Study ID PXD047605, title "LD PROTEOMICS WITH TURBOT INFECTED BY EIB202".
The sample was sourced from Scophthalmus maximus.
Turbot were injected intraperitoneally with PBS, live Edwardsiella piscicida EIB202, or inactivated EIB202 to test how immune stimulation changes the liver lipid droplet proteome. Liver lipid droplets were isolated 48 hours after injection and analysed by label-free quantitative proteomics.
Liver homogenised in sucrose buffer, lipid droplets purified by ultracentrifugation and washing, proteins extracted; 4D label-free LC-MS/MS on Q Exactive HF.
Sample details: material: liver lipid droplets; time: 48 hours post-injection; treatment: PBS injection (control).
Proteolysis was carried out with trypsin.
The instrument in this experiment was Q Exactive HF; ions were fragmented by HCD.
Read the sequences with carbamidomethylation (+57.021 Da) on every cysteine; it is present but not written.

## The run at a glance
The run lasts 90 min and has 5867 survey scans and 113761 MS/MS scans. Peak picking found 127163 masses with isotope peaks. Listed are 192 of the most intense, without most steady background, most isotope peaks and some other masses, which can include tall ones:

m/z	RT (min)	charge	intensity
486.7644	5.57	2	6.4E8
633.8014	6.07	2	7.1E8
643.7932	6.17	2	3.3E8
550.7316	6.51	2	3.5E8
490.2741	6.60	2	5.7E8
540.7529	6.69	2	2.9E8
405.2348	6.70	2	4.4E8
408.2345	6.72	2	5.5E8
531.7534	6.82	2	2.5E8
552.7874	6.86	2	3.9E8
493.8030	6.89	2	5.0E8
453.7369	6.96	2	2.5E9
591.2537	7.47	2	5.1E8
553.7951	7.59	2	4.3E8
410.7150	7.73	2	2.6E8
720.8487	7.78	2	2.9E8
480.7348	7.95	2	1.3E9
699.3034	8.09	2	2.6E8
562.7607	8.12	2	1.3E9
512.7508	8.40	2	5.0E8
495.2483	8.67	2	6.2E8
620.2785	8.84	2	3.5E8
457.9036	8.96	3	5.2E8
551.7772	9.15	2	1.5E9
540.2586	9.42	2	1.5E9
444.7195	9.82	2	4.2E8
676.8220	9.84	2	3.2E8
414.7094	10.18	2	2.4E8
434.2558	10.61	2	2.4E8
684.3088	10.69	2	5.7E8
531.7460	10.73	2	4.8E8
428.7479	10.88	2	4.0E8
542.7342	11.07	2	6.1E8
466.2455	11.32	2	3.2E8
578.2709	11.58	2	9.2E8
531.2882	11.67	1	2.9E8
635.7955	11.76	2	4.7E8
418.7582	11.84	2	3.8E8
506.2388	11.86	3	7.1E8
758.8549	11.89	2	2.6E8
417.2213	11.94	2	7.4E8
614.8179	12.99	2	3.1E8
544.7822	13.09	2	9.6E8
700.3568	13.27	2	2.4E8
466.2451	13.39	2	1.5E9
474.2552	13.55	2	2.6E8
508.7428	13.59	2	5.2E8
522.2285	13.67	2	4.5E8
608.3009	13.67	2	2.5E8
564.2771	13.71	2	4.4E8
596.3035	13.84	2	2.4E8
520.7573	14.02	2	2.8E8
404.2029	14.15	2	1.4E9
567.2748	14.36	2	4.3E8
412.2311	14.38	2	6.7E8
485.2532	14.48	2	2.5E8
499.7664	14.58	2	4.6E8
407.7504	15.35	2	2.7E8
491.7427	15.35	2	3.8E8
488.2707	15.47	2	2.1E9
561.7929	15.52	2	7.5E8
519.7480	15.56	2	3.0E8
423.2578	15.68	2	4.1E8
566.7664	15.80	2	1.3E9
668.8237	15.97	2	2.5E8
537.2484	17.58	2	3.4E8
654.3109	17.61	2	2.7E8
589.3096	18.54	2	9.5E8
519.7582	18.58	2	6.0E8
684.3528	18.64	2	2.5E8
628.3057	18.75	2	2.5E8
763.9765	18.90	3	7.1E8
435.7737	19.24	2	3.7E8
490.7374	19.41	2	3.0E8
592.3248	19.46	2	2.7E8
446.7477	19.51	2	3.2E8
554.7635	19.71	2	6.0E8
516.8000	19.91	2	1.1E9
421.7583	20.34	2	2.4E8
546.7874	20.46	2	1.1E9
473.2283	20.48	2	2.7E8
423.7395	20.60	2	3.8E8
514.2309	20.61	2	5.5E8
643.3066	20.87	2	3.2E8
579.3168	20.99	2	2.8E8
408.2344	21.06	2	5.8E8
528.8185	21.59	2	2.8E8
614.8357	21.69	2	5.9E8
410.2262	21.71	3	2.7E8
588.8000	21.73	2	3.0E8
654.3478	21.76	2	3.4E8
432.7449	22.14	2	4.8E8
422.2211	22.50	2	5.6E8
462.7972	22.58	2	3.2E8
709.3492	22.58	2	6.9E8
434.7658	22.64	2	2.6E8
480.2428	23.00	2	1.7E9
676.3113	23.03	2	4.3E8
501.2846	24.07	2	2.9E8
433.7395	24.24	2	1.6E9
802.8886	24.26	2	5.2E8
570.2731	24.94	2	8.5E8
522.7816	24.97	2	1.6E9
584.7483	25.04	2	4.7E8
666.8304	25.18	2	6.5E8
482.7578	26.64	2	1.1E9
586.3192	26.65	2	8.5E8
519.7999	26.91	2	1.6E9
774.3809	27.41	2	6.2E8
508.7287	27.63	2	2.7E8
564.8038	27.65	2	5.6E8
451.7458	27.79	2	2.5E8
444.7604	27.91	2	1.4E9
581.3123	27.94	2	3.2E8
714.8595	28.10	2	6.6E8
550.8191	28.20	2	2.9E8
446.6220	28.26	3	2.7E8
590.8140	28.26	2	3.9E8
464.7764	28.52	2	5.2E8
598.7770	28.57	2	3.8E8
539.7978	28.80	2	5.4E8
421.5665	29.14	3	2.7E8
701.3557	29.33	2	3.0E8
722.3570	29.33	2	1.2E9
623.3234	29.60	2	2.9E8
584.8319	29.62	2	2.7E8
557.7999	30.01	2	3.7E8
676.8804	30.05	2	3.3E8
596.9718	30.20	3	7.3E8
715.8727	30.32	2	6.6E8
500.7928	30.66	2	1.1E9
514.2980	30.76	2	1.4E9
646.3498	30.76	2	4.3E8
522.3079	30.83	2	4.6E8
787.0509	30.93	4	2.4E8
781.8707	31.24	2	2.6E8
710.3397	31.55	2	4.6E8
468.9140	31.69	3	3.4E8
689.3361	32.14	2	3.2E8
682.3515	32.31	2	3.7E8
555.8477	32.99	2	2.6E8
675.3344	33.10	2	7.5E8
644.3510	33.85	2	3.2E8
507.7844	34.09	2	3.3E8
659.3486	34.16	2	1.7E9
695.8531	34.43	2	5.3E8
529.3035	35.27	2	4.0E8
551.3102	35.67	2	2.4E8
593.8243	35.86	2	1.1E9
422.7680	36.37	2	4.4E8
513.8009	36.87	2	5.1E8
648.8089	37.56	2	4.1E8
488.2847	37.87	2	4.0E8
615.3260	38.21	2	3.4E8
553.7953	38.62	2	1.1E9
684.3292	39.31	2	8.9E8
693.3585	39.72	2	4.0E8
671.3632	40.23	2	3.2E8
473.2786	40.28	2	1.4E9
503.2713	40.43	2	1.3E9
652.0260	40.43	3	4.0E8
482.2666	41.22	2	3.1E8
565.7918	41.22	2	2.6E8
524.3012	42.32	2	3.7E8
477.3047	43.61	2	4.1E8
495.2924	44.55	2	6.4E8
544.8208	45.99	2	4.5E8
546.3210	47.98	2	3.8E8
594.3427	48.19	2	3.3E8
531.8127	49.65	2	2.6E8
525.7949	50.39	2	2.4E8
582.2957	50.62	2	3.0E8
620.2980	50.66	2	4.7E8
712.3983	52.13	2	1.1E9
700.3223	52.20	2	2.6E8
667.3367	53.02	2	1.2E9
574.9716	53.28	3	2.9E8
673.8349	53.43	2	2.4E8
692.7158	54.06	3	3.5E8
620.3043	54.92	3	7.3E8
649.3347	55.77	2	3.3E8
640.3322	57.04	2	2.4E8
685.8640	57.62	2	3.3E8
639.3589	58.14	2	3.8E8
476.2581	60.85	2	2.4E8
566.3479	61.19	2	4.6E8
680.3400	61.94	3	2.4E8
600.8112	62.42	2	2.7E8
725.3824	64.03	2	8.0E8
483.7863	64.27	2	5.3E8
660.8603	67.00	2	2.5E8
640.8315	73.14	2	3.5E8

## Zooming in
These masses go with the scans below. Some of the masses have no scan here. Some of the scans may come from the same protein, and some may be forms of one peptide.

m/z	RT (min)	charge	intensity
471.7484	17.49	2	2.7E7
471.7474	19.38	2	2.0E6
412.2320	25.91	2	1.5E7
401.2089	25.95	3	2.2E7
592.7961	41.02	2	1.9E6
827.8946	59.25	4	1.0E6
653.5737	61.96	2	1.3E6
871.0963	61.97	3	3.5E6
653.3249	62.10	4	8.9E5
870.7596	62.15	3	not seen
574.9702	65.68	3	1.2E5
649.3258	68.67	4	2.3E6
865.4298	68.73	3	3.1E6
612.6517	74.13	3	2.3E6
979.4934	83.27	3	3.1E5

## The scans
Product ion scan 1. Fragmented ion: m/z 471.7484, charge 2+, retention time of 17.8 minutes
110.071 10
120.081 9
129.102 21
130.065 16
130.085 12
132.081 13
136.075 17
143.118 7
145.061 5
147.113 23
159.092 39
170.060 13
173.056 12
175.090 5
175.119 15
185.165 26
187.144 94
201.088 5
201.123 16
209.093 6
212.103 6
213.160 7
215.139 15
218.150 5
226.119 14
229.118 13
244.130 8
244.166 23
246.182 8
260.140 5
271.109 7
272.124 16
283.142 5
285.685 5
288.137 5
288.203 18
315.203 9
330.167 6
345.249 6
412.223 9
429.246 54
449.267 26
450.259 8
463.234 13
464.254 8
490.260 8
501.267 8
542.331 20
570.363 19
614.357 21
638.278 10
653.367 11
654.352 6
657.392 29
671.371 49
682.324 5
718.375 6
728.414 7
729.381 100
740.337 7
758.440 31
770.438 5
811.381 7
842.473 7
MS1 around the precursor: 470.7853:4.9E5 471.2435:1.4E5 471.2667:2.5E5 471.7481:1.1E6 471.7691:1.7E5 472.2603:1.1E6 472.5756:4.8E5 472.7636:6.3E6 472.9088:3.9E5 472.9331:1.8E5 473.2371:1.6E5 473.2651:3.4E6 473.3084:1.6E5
Marked peaks: 147.113 y1 +K; 218.150 y2 +A; 429.246 y4 +PN; 542.331 y5 +L; 671.371 y6 +E; 770.438 y7 +V; 173.056 b2 +DG; 272.124 b3 +V; 129.102 y1-H2O; 130.085 y1-NH3; 201.123 y2-NH3; 412.223 y4-NH3; 653.367 y6-H2O; 145.061 a2; 244.130 a3; 463.234 prec-NH3 2+; 283.142 internal PNA
Hits:
- DGVELPNAK - 0.99

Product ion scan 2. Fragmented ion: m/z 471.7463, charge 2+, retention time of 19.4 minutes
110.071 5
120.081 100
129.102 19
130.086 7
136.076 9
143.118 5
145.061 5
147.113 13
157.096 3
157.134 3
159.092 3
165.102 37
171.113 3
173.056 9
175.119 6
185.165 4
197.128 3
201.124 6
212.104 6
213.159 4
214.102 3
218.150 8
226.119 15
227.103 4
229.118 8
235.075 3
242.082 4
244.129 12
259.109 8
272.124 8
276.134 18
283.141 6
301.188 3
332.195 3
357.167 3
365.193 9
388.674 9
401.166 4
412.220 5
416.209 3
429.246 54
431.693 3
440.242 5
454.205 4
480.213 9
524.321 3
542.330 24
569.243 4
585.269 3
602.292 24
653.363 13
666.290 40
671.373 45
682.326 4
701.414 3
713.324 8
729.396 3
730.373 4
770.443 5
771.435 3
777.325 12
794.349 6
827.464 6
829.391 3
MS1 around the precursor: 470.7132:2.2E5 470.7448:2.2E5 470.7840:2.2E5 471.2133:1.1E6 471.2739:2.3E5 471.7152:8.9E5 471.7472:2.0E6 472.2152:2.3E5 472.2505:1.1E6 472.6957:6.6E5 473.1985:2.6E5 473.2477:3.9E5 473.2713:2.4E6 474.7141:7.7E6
Same precursor as scan 1, but 2 min later. The peaks in common include that scan's b2, b3, y1, y2, y4, y5, y6 and y7.
Marked peaks: 147.113 y1 +K; 218.150 y2 +A; 332.195 y3 +N; 429.246 y4 +P; 542.330 y5 +L; 671.373 y6 +E; 770.443 y7 +V; 827.464 y8 +G; 173.056 b2 +DG; 272.124 b3 +V; 401.166 b4 +E; 129.102 y1-H2O; 130.086 y1-NH3; 201.124 y2-NH3; 412.220 y4-NH3; 653.363 y6-H2O; 145.061 a2; 244.129 a3; 283.141 internal PNA
Hits:
- DGVELPNAK - 0.99

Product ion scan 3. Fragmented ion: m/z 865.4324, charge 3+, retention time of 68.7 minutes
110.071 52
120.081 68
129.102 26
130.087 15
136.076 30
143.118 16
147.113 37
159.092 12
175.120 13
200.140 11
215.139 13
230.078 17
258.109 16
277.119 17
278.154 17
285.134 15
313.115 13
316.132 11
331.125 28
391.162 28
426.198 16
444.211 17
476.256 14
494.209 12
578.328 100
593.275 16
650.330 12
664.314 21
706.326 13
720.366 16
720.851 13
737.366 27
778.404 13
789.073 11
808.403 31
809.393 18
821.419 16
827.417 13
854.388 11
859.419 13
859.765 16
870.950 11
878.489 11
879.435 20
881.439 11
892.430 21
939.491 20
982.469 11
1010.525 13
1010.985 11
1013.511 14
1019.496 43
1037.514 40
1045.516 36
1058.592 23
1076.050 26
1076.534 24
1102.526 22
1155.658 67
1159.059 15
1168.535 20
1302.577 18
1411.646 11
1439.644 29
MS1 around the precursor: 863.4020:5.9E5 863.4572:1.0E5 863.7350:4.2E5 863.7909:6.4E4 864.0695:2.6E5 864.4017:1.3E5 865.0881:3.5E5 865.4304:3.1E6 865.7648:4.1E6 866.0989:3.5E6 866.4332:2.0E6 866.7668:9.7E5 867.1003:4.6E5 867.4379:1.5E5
Marked peaks: 147.113 y1 +K; 278.154 y2 +M; 1058.592 y9; 1155.658 y10 +P; 578.328 y10 2+; 821.419 y14 2+; 870.950 y15 2+ +V; 939.491 y16 2+ +H; 1019.496 y17 2+ +C; 1076.050 y18 2+ +I; 789.073 y20 3+ +TL; 230.078 b2 +DN; 331.125 b3 +T; 444.211 b4 +L; 854.388 b7 +ICH; 1302.577 b11; 1439.644 b12 +H; 1102.526 b19 2+; 1159.059 b20 2+ +L; 129.102 y1-H2O; 130.087 y1-NH3; 1010.985 y17-NH3 2+; 313.115 b3-H2O; 426.198 b4-H2O; 1411.646 a12; 859.419 prec-H2O 3+; 859.765 prec-NH3 3+; 215.139 internal TL; 285.134 internal FH; 110.071 H immonium; 120.081 F immonium
Hits:
- DNTLICHVSDFHPPDITIQLMK - 0.99

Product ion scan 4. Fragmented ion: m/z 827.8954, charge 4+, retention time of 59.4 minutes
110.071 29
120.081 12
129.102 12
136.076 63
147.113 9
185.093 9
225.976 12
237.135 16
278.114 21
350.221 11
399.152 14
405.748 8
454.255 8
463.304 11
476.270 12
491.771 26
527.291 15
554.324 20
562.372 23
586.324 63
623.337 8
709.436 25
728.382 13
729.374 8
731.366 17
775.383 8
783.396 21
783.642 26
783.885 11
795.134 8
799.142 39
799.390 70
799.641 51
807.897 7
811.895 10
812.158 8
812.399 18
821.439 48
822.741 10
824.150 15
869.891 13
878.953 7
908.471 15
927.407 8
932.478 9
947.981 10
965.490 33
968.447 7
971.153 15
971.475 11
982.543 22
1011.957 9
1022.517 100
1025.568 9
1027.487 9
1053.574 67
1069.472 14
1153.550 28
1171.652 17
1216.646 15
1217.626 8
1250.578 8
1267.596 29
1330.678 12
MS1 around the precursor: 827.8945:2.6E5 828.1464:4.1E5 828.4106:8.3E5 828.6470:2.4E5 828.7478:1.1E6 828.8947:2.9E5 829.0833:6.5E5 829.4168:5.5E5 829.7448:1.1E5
Marked peaks: 147.113 y1 +K; 1171.652 y10; 586.324 y10 2+; 728.382 y12 2+ +FH; 878.953 y15 2+ +VSD; 1027.487 y17 2+ +CH; 932.478 y24 3+; 799.142 y28 4+; 399.152 b4; 869.891 b16 2+; 927.407 b17 2+ +D; 1069.472 b19 2+ +FH; 129.102 y1-H2O; 554.324 y10-CH4SO 2+; 185.093 a2; 811.895 prec-CH4SO 4+; 110.071 H immonium; 120.081 F immonium; 799.390 y28 4+ isotope; 799.641 y28 4+ 2nd isotope
Hits:
- DPGEN[+0.9840]GKDNTLICHVSDFHPPDITIQLM[+15.9949]K - 0.55
- DPGENGKDN[+0.9840]TLICHVSDFHPPDITIQLM[+15.9949]K - 0.15
The site of the modification is ambiguous.

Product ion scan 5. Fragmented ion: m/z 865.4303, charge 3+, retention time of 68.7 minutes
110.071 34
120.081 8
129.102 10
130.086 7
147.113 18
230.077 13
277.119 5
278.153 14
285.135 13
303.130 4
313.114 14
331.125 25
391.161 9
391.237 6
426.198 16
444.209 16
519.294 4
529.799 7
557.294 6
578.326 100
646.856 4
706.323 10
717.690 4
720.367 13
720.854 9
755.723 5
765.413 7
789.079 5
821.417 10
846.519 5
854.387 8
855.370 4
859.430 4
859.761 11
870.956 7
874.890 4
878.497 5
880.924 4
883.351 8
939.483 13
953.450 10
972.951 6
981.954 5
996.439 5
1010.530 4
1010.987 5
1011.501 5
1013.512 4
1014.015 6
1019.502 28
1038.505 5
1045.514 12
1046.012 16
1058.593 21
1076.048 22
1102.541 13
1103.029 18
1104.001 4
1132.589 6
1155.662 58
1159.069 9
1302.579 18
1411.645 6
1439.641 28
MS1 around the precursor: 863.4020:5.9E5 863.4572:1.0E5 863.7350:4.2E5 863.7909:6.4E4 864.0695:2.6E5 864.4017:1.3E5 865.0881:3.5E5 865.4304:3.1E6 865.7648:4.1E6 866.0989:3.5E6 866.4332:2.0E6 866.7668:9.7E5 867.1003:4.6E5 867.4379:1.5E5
Same precursor as scan 3 and at about the same time. The peaks in common include that scan's y9, y10 2+, y14 2+, y15 2+, y16 2+, y17 2+, y18 2+ and y20 3+.
Marked peaks: 147.113 y1 +K; 278.153 y2 +M; 391.237 y3 +L; 519.294 y4 +Q; 846.519 y7 +ITI; 1058.593 y9 +PD; 529.799 y9 2+; 578.326 y10 2+ +P; 646.856 y11 2+ +H; 821.417 y14 2+ +SDF; 870.956 y15 2+ +V; 939.483 y16 2+ +H; 1019.502 y17 2+ +C; 1076.048 y18 2+ +I; 1132.589 y19 2+ +L; 789.079 y20 3+ +T; 230.077 b2 +DN; 331.125 b3 +T; 444.209 b4 +L; 557.294 b5 +I; 854.387 b7 +CH; 953.450 b8 +V; 1302.579 b11 +SDF; 1439.641 b12 +H; 874.890 b15 2+ +PPD; 981.954 b17 2+ +IT; 1038.505 b18 2+ +I; 1159.069 b20 2+ +QL; 129.102 y1-H2O; 130.086 y1-NH3; 1010.987 y17-NH3 2+; 313.114 b3-H2O; 426.198 b4-H2O; 972.951 b17-H2O 2+; 303.130 a3; 1411.645 a12; 859.430 prec-H2O 3+; 859.761 prec-NH3 3+; 285.135 internal FH; 110.071 H immonium; 120.081 F immonium
Hits:
- DNTLICHVSDFHPPDITIQLMK - 0.99

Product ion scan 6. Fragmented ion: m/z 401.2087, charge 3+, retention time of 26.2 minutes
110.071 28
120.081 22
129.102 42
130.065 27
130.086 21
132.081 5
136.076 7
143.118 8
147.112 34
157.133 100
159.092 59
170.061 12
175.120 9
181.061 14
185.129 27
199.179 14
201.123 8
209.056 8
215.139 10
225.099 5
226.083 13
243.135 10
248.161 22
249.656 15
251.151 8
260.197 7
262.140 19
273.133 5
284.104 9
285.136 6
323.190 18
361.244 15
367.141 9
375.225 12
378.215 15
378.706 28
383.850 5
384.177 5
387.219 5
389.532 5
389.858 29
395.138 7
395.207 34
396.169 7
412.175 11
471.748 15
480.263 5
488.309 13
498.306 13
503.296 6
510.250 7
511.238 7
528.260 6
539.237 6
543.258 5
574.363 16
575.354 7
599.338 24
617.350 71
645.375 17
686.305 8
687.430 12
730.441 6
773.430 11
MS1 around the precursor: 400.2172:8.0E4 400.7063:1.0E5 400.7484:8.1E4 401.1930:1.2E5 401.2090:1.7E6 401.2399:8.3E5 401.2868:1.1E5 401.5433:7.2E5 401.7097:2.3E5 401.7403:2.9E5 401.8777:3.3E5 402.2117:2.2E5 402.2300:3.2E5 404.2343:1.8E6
Marked peaks: 147.112 y1 +K; 248.161 y2 +T; 361.244 y3 +L; 498.306 y4 +H; 249.656 y4 2+; 645.375 y5 +F; 323.190 y5 2+; 773.430 y6 +Q; 387.219 y6 2+; 480.263 y7 2+ +W; 528.260 b8 2+; 129.102 y1-H2O; 130.086 y1-NH3; 378.215 y6-H2O 2+; 378.706 y6-NH3 2+; 471.748 y7-NH3 2+; 225.099 b2-H2O; 226.083 b2-NH3; 539.237 b4-H2O; 686.305 b5-H2O; 395.207 prec-H2O 3+; 110.071 H immonium; 120.081 F immonium; 159.092 W immonium
Hits:
- QNWQFHLTK - 0.99

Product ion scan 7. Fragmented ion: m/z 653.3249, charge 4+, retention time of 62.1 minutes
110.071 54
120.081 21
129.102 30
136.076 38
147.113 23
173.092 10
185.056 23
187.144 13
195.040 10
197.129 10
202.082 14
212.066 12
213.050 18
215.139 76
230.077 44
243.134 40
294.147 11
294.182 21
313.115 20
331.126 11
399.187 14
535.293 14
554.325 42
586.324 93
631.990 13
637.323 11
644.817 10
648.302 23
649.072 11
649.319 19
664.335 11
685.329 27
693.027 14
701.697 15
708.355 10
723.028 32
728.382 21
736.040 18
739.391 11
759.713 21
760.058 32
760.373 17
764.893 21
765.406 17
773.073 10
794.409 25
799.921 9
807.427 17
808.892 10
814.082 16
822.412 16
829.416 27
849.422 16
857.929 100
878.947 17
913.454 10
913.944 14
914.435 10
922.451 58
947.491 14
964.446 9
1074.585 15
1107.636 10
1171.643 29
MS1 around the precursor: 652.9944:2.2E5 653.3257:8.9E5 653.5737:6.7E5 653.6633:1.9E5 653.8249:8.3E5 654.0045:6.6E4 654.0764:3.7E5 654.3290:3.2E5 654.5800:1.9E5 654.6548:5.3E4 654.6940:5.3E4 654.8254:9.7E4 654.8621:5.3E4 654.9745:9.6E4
Against scan 3, this peptide measures about 16.00 Da heavier. Shared peaks include that scan's b2, b3 and y1. Shifted by that mass, divided by the ion's charge: that scan's y2 to 294.147, y9 to 1074.585, y10 to 1171.643, y10 2+ to 586.324, y14 2+ to 829.416.
Marked peaks: 147.113 y1 +K; 294.147 y2 +M[+15.9949]; 535.293 y4 +QL; 1074.585 y9; 1171.643 y10 +P; 586.324 y10 2+; 728.382 y12 2+ +FH; 829.416 y14 2+ +SD; 878.947 y15 2+ +V; 947.491 y16 2+ +H; 631.990 y16 3+; 685.329 y17 3+ +C; 723.028 y18 3+ +I; 794.409 y20 3+ +TL; 230.077 b2 +DN; 331.126 b3 +T; 129.102 y1-H2O; 1107.636 y10-CH4SO; 554.325 y10-CH4SO 2+; 212.066 b2-H2O; 213.050 b2-NH3; 313.115 b3-H2O; 202.082 a2; 637.323 prec-CH4SO 4+; 649.072 prec-NH3 4+; 110.071 H immonium; 120.081 F immonium; 649.319 prec-NH3 4+ isotope
Hits:
- DNTLICHVSDFHPPDITIQLM[+15.9949]K - 0.99

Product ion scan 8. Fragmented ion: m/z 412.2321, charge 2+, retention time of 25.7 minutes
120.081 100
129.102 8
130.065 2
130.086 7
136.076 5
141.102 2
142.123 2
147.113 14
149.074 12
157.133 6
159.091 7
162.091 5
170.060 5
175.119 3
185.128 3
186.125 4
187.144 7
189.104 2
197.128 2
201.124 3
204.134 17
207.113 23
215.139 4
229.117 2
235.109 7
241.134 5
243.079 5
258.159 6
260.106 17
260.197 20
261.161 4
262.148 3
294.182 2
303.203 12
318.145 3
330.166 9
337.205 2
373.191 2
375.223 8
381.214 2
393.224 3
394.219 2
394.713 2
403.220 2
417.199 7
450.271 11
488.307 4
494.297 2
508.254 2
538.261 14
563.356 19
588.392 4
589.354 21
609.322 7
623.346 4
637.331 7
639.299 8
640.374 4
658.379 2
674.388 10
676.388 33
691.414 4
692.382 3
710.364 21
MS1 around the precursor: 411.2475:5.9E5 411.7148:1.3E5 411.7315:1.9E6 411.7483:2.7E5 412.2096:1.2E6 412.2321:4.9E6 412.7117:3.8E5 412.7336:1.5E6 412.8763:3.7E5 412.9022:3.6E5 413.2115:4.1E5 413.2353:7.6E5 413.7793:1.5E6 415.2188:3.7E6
Marked peaks: 147.113 y1 +K; 294.182 y2 +F; 381.214 y3 +S; 494.297 y4 +L; 609.322 y5 +D; 710.364 y6 +T; 215.139 b2 +LT; 330.166 b3 +D; 129.102 y1-H2O; 130.086 y1-NH3; 197.128 b2-H2O; 187.144 a2; 417.199 internal TDLS; 120.081 F immonium
Hits:
- LTDLSFK - 0.90
Probably mixed in: FSTLDIK, 2+, precursor 412.23. Ions: 235.109 b2; 260.197 y2; 375.223 y3; 488.307 y4; 589.354 y5; 676.388 y6

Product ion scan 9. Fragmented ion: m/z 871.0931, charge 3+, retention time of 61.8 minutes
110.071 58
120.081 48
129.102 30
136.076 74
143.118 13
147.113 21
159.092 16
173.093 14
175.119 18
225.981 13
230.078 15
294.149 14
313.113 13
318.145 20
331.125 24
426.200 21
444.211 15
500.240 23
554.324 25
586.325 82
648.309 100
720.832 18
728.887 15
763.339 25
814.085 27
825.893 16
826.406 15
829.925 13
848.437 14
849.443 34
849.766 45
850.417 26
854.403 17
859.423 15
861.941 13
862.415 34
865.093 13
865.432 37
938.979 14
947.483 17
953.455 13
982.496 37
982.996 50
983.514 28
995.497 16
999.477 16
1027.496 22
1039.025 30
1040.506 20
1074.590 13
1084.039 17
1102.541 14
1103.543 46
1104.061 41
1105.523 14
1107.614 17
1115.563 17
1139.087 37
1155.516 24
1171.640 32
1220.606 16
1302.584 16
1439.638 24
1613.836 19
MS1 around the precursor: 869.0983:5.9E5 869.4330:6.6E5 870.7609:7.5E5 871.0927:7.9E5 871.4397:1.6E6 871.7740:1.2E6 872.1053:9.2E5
Marked peaks: 147.113 y1 +K; 294.149 y2 +M[+15.9949]; 1074.590 y9; 1171.640 y10 +P; 586.325 y10 2+; 947.483 y16 2+; 1027.496 y17 2+ +C; 1084.039 y18 2+ +I; 230.078 b2 +DN; 331.125 b3 +T; 444.211 b4 +L; 953.455 b8; 1155.516 b10 +SD; 1302.584 b11 +F; 1439.638 b12 +H; 1102.541 b19 2+; 129.102 y1-H2O; 554.324 y10-CH4SO 2+; 938.979 y16-NH3 2+; 995.497 y17-CH4SO 2+; 313.113 b3-H2O; 426.200 b4-H2O; 865.093 prec-NH3 3+; 110.071 H immonium; 120.081 F immonium; 865.432 prec-NH3 3+ isotope
Hits:
- DNTLICHVSDFHPPDITIQLM[+15.9949]K picked at isotope +1 - 0.99

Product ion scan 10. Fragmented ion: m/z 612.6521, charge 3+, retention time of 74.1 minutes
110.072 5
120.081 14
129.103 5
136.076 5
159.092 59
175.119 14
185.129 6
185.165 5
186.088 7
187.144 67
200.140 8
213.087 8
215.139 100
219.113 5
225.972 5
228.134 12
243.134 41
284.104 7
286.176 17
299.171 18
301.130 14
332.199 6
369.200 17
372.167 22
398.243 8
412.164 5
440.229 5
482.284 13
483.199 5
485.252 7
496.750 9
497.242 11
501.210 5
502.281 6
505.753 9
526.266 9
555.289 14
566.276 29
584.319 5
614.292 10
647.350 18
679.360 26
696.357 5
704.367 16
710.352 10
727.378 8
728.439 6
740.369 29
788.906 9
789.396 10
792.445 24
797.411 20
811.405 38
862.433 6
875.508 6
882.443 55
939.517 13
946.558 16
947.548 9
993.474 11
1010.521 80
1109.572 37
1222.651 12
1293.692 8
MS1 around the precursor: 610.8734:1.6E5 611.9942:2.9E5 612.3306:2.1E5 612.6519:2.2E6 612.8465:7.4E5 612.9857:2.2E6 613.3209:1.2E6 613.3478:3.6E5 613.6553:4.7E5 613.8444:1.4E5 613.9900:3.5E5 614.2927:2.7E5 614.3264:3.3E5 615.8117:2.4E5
Marked peaks: 175.119 y1 +R; 369.200 y3 +GH; 482.284 y4 +L; 740.369 y6 +EE; 811.405 y7 +A; 882.443 y8 +A; 505.753 y9 2+ +Q; 1109.572 y10 +V; 555.289 y10 2+; 1222.651 y11 +L; 1293.692 y12 +A; 647.350 y12 2+; 704.367 y13 2+ +N; 797.411 y14 2+ +W; 243.134 b2 +LE; 614.292 b5 +WNA; 727.378 b6 +L; 993.474 y9-NH3; 496.750 y9-H2O 2+; 497.242 y9-NH3 2+; 710.352 b6-NH3; 215.139 a2; 185.129 internal AL; 186.088 internal NA; 200.140 internal VQ-CO; 228.134 internal VQ; 299.171 internal NAL; 301.130 internal WN; 372.167 internal WNA; 398.243 internal NALV; 485.252 internal WNAL; 501.210 internal EWNA; 110.072 H immonium; 159.092 W immonium
Hits:
- LEWNALVQAAEELGHR - 0.99
Probably mixed in: TIAFLLPM[+15.9949]FR, 2+, precursor 612.85. Ions: 286.176 b3; 566.276 y4; 679.360 y5; 792.445 y6; 939.517 y7

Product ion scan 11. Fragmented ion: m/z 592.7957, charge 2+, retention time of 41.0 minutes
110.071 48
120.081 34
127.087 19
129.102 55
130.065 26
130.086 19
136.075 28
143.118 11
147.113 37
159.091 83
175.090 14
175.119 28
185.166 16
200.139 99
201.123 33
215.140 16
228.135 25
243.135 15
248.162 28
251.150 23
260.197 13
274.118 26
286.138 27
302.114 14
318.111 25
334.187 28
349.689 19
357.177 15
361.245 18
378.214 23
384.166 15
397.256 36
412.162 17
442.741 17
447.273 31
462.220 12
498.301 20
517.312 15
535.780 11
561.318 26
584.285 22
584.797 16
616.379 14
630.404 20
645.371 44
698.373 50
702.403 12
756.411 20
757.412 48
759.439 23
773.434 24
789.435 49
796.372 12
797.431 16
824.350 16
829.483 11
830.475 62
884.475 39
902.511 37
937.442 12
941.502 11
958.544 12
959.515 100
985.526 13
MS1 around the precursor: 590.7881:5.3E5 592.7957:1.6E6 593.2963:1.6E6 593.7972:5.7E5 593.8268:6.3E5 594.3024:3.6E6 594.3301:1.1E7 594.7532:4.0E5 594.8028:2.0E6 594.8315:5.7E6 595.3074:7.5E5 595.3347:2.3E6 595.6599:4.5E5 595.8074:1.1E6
Against scan 6, this peptide measures about 17.03 Da lighter. The peaks in common include scan 6's y1, y2, y3, y4, y5 and y6.
Marked peaks: 147.113 y1 +K; 248.162 y2 +T; 361.245 y3 +L; 498.301 y4 +H; 645.371 y5 +F; 773.434 y6 +Q; 959.515 y7 +W; 412.162 b3 +[-17.0265]-QNW; 824.350 b6 +QFH; 937.442 b7 +L; 129.102 y1-H2O; 130.086 y1-NH3; 756.411 y6-NH3; 378.214 y6-H2O 2+; 941.502 y7-H2O; 384.166 a3; 584.285 prec-NH3 2+; 110.071 H immonium; 120.081 F immonium; 159.091 W immonium
Hits:
- [-17.0265]-QNWQFHLTK - 0.99

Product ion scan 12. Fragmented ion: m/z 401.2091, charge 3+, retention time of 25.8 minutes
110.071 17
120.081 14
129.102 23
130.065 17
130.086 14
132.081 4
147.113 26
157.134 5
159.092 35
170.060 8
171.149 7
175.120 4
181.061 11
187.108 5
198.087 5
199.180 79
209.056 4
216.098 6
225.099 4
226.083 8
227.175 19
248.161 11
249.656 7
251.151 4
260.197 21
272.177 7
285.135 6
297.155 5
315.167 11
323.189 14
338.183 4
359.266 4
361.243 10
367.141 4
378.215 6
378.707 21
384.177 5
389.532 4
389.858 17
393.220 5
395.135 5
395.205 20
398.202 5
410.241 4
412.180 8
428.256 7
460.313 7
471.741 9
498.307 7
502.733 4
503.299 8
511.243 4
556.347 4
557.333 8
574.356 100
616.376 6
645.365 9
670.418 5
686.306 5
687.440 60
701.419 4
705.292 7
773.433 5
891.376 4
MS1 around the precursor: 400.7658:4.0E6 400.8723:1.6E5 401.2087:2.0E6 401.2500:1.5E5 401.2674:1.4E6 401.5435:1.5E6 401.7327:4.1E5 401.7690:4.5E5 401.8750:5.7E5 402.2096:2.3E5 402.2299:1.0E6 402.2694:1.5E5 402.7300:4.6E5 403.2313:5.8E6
Same precursor as scan 6 and at about the same time. Recurring here: that scan's y1, y2, y3, y4, y4 2+, y5, y5 2+ and y6.
Marked peaks: 147.113 y1 +K; 248.161 y2 +T; 361.243 y3 +L; 498.307 y4 +H; 249.656 y4 2+; 645.365 y5 +F; 323.189 y5 2+; 773.433 y6 +Q; 129.102 y1-H2O; 130.086 y1-NH3; 378.215 y6-H2O 2+; 378.707 y6-NH3 2+; 471.741 y7-NH3 2+; 225.099 b2-H2O; 226.083 b2-NH3; 686.306 b5-H2O; 412.180 b6-H2O 2+; 395.205 prec-H2O 3+; 110.071 H immonium; 120.081 F immonium; 159.092 W immonium
Hits:
- QNWQFHLTK - 0.99

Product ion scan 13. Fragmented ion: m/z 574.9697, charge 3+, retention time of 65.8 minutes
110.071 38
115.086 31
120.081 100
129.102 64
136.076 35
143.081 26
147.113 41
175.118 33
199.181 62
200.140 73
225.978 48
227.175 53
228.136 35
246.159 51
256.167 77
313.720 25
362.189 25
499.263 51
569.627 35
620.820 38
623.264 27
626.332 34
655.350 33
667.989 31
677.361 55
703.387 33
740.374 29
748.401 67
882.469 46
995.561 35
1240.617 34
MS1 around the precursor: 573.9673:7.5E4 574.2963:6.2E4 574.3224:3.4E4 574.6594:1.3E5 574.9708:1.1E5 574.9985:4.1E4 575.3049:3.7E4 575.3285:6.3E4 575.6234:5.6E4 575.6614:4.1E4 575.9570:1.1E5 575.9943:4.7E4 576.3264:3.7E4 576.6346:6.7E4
Marked peaks: none made
Hits: none found

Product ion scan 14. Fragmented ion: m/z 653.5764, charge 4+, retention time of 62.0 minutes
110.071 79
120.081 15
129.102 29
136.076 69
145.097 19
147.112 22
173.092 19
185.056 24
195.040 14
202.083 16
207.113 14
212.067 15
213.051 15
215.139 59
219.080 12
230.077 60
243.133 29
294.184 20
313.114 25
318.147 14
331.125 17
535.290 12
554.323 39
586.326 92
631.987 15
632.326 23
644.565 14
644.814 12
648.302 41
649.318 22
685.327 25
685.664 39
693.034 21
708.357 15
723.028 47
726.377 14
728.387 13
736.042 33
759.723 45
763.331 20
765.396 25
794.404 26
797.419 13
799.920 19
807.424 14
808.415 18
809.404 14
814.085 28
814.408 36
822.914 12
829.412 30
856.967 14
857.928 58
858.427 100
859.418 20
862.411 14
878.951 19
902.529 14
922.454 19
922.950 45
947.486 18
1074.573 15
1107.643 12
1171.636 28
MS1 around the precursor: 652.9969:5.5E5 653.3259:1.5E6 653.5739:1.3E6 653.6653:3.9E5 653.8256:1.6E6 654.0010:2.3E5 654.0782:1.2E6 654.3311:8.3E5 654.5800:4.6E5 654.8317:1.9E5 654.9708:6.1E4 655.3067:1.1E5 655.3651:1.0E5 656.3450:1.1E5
Marked peaks: 147.112 y1 +K; 535.290 y4 +QLM[+15.9949]; 1074.573 y9; 1171.636 y10 +P; 586.326 y10 2+; 728.387 y12 2+ +FH; 829.412 y14 2+ +SD; 878.951 y15 2+ +V; 947.486 y16 2+ +H; 631.987 y16 3+; 685.327 y17 3+ +C; 723.028 y18 3+ +I; 794.404 y20 3+ +TL; 230.077 b2 +DN; 331.125 b3 +T; 129.102 y1-H2O; 1107.643 y10-CH4SO; 554.323 y10-CH4SO 2+; 797.419 y14-CH4SO 2+; 212.067 b2-H2O; 213.051 b2-NH3; 313.114 b3-H2O; 202.083 a2; 110.071 H immonium; 120.081 F immonium; 632.326 y16 3+ isotope; 685.664 y17 3+ isotope
Hits:
- DNTLICHVSDFHPPDITIQLM[+15.9949]K picked at isotope +1 - 0.99

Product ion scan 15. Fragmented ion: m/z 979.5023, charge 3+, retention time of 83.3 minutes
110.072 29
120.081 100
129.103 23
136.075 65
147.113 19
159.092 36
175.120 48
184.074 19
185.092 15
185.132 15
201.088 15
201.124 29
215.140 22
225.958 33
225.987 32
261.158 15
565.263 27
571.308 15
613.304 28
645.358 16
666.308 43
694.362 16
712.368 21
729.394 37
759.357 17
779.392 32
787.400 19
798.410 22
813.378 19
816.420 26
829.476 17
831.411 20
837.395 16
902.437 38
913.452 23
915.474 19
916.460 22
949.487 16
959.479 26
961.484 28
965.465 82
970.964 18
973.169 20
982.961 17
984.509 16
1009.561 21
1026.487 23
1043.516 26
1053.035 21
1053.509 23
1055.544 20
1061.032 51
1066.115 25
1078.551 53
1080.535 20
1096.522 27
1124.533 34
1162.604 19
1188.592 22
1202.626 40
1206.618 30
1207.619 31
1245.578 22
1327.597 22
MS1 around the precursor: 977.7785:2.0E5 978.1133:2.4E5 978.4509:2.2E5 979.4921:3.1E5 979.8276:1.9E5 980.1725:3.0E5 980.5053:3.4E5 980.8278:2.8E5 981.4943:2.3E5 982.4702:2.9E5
Marked peaks: 175.120 y1 +R; 565.263 y4 +CVM; 666.308 y5 +T; 779.392 y6 +L; 965.465 y7 +W; 1078.551 y8 +L; 1206.618 y9 +Q; 1061.032 y17 2+; 729.394 b7; 816.420 b8 +S; 1188.592 y9-H2O; 613.304 b6-NH3; 712.368 b7-NH3; 798.410 b8-H2O; 1207.619 b12-NH3; 185.092 internal SP; 215.140 internal LT; 120.081 F immonium; 136.075 Y immonium; 159.092 W immonium
Hits:
- TGPFNLVSPPLTTYNQQLWLTCVMR - 0.90

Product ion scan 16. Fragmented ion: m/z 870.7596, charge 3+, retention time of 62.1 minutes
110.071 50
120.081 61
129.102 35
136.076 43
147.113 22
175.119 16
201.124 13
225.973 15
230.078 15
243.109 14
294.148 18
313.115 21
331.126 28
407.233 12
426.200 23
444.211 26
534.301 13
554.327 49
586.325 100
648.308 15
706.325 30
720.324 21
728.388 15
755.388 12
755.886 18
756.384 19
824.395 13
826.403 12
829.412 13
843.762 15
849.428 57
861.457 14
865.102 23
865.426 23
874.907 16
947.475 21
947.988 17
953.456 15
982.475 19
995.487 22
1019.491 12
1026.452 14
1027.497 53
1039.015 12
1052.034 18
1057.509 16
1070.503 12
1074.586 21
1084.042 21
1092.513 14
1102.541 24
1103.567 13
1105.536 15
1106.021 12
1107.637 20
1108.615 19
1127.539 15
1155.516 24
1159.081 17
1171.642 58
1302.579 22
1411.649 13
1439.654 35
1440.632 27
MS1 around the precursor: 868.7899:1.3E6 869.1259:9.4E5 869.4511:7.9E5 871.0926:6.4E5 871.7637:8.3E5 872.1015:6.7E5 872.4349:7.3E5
The same neutral mass as scan 7, in a different charge state and at about the same time. Recurring here: that scan's y1, y2, y9, y10, y10 2+, y12 2+, y14 2+ and y16 2+.
Marked peaks: 147.113 y1 +K; 294.148 y2 +M[+15.9949]; 407.233 y3 +L; 1074.586 y9; 1171.642 y10 +P; 586.325 y10 2+; 728.388 y12 2+ +FH; 829.412 y14 2+ +SD; 947.475 y16 2+ +HV; 1027.497 y17 2+ +C; 1084.042 y18 2+ +I; 230.078 b2 +DN; 331.126 b3 +T; 444.211 b4 +L; 953.456 b8; 1155.516 b10 +SD; 1302.579 b11 +F; 1439.654 b12 +H; 720.324 b12 2+; 1102.541 b19 2+; 1159.081 b20 2+ +L; 129.102 y1-H2O; 1107.637 y10-CH4SO; 554.327 y10-CH4SO 2+; 1052.034 y18-CH4SO 2+; 313.115 b3-H2O; 426.200 b4-H2O; 1411.649 a12; 849.428 prec-CH4SO 3+; 110.071 H immonium; 120.081 F immonium
Hits:
- DNTLICHVSDFHPPDITIQLM[+15.9949]K - 0.99

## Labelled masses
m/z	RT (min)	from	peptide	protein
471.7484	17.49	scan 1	DGVELPNAK	Carbohydrate sulfotransferase (A0A6A4T5A1)
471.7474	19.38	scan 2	DGVELPNAK	Carbohydrate sulfotransferase (A0A6A4T5A1)
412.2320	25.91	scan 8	LTDLSFK	Carbohydrate sulfotransferase (A0A6A4T5A1)
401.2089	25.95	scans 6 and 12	QNWQFHLTK	Carbohydrate sulfotransferase (A0A6A4T5A1)
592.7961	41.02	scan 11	[-17.0265]-QNWQFHLTK	Carbohydrate sulfotransferase (A0A6A4T5A1)
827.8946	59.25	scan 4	DPGEN[+0.9840]GKDNTLICHVSDFHPPDITIQLM[+15.9949]K (uncertain)	Carbohydrate sulfotransferase (A0A6A4T5A1), if the peptide is right
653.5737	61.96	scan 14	DNTLICHVSDFHPPDITIQLM[+15.9949]K picked at isotope +1	Carbohydrate sulfotransferase (A0A6A4T5A1)
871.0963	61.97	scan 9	DNTLICHVSDFHPPDITIQLM[+15.9949]K picked at isotope +1	Carbohydrate sulfotransferase (A0A6A4T5A1)
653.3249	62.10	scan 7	DNTLICHVSDFHPPDITIQLM[+15.9949]K	Carbohydrate sulfotransferase (A0A6A4T5A1)
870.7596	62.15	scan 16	DNTLICHVSDFHPPDITIQLM[+15.9949]K	Carbohydrate sulfotransferase (A0A6A4T5A1)
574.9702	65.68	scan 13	unlabelled	-
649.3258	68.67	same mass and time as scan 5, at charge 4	DNTLICHVSDFHPPDITIQLMK	Carbohydrate sulfotransferase (A0A6A4T5A1)
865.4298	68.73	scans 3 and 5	DNTLICHVSDFHPPDITIQLMK	Carbohydrate sulfotransferase (A0A6A4T5A1)
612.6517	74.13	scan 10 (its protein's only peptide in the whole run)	LEWNALVQAAEELGHR	trmt112 (rests on one peptide)
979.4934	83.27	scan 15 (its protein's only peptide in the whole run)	TGPFNLVSPPLTTYNQQLWLTCVMR	tmem181 (rests on one peptide)

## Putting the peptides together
- Scans 1, 2, 3, 5, 6, 7, 8, 9, 11, 12, 14 and 16: 4 peptides of Carbohydrate sulfotransferase (F2P81_009664, A0A6A4T5A1). These scans cover residues 486-532 of its 654 residues. Scan 4 may belong here too.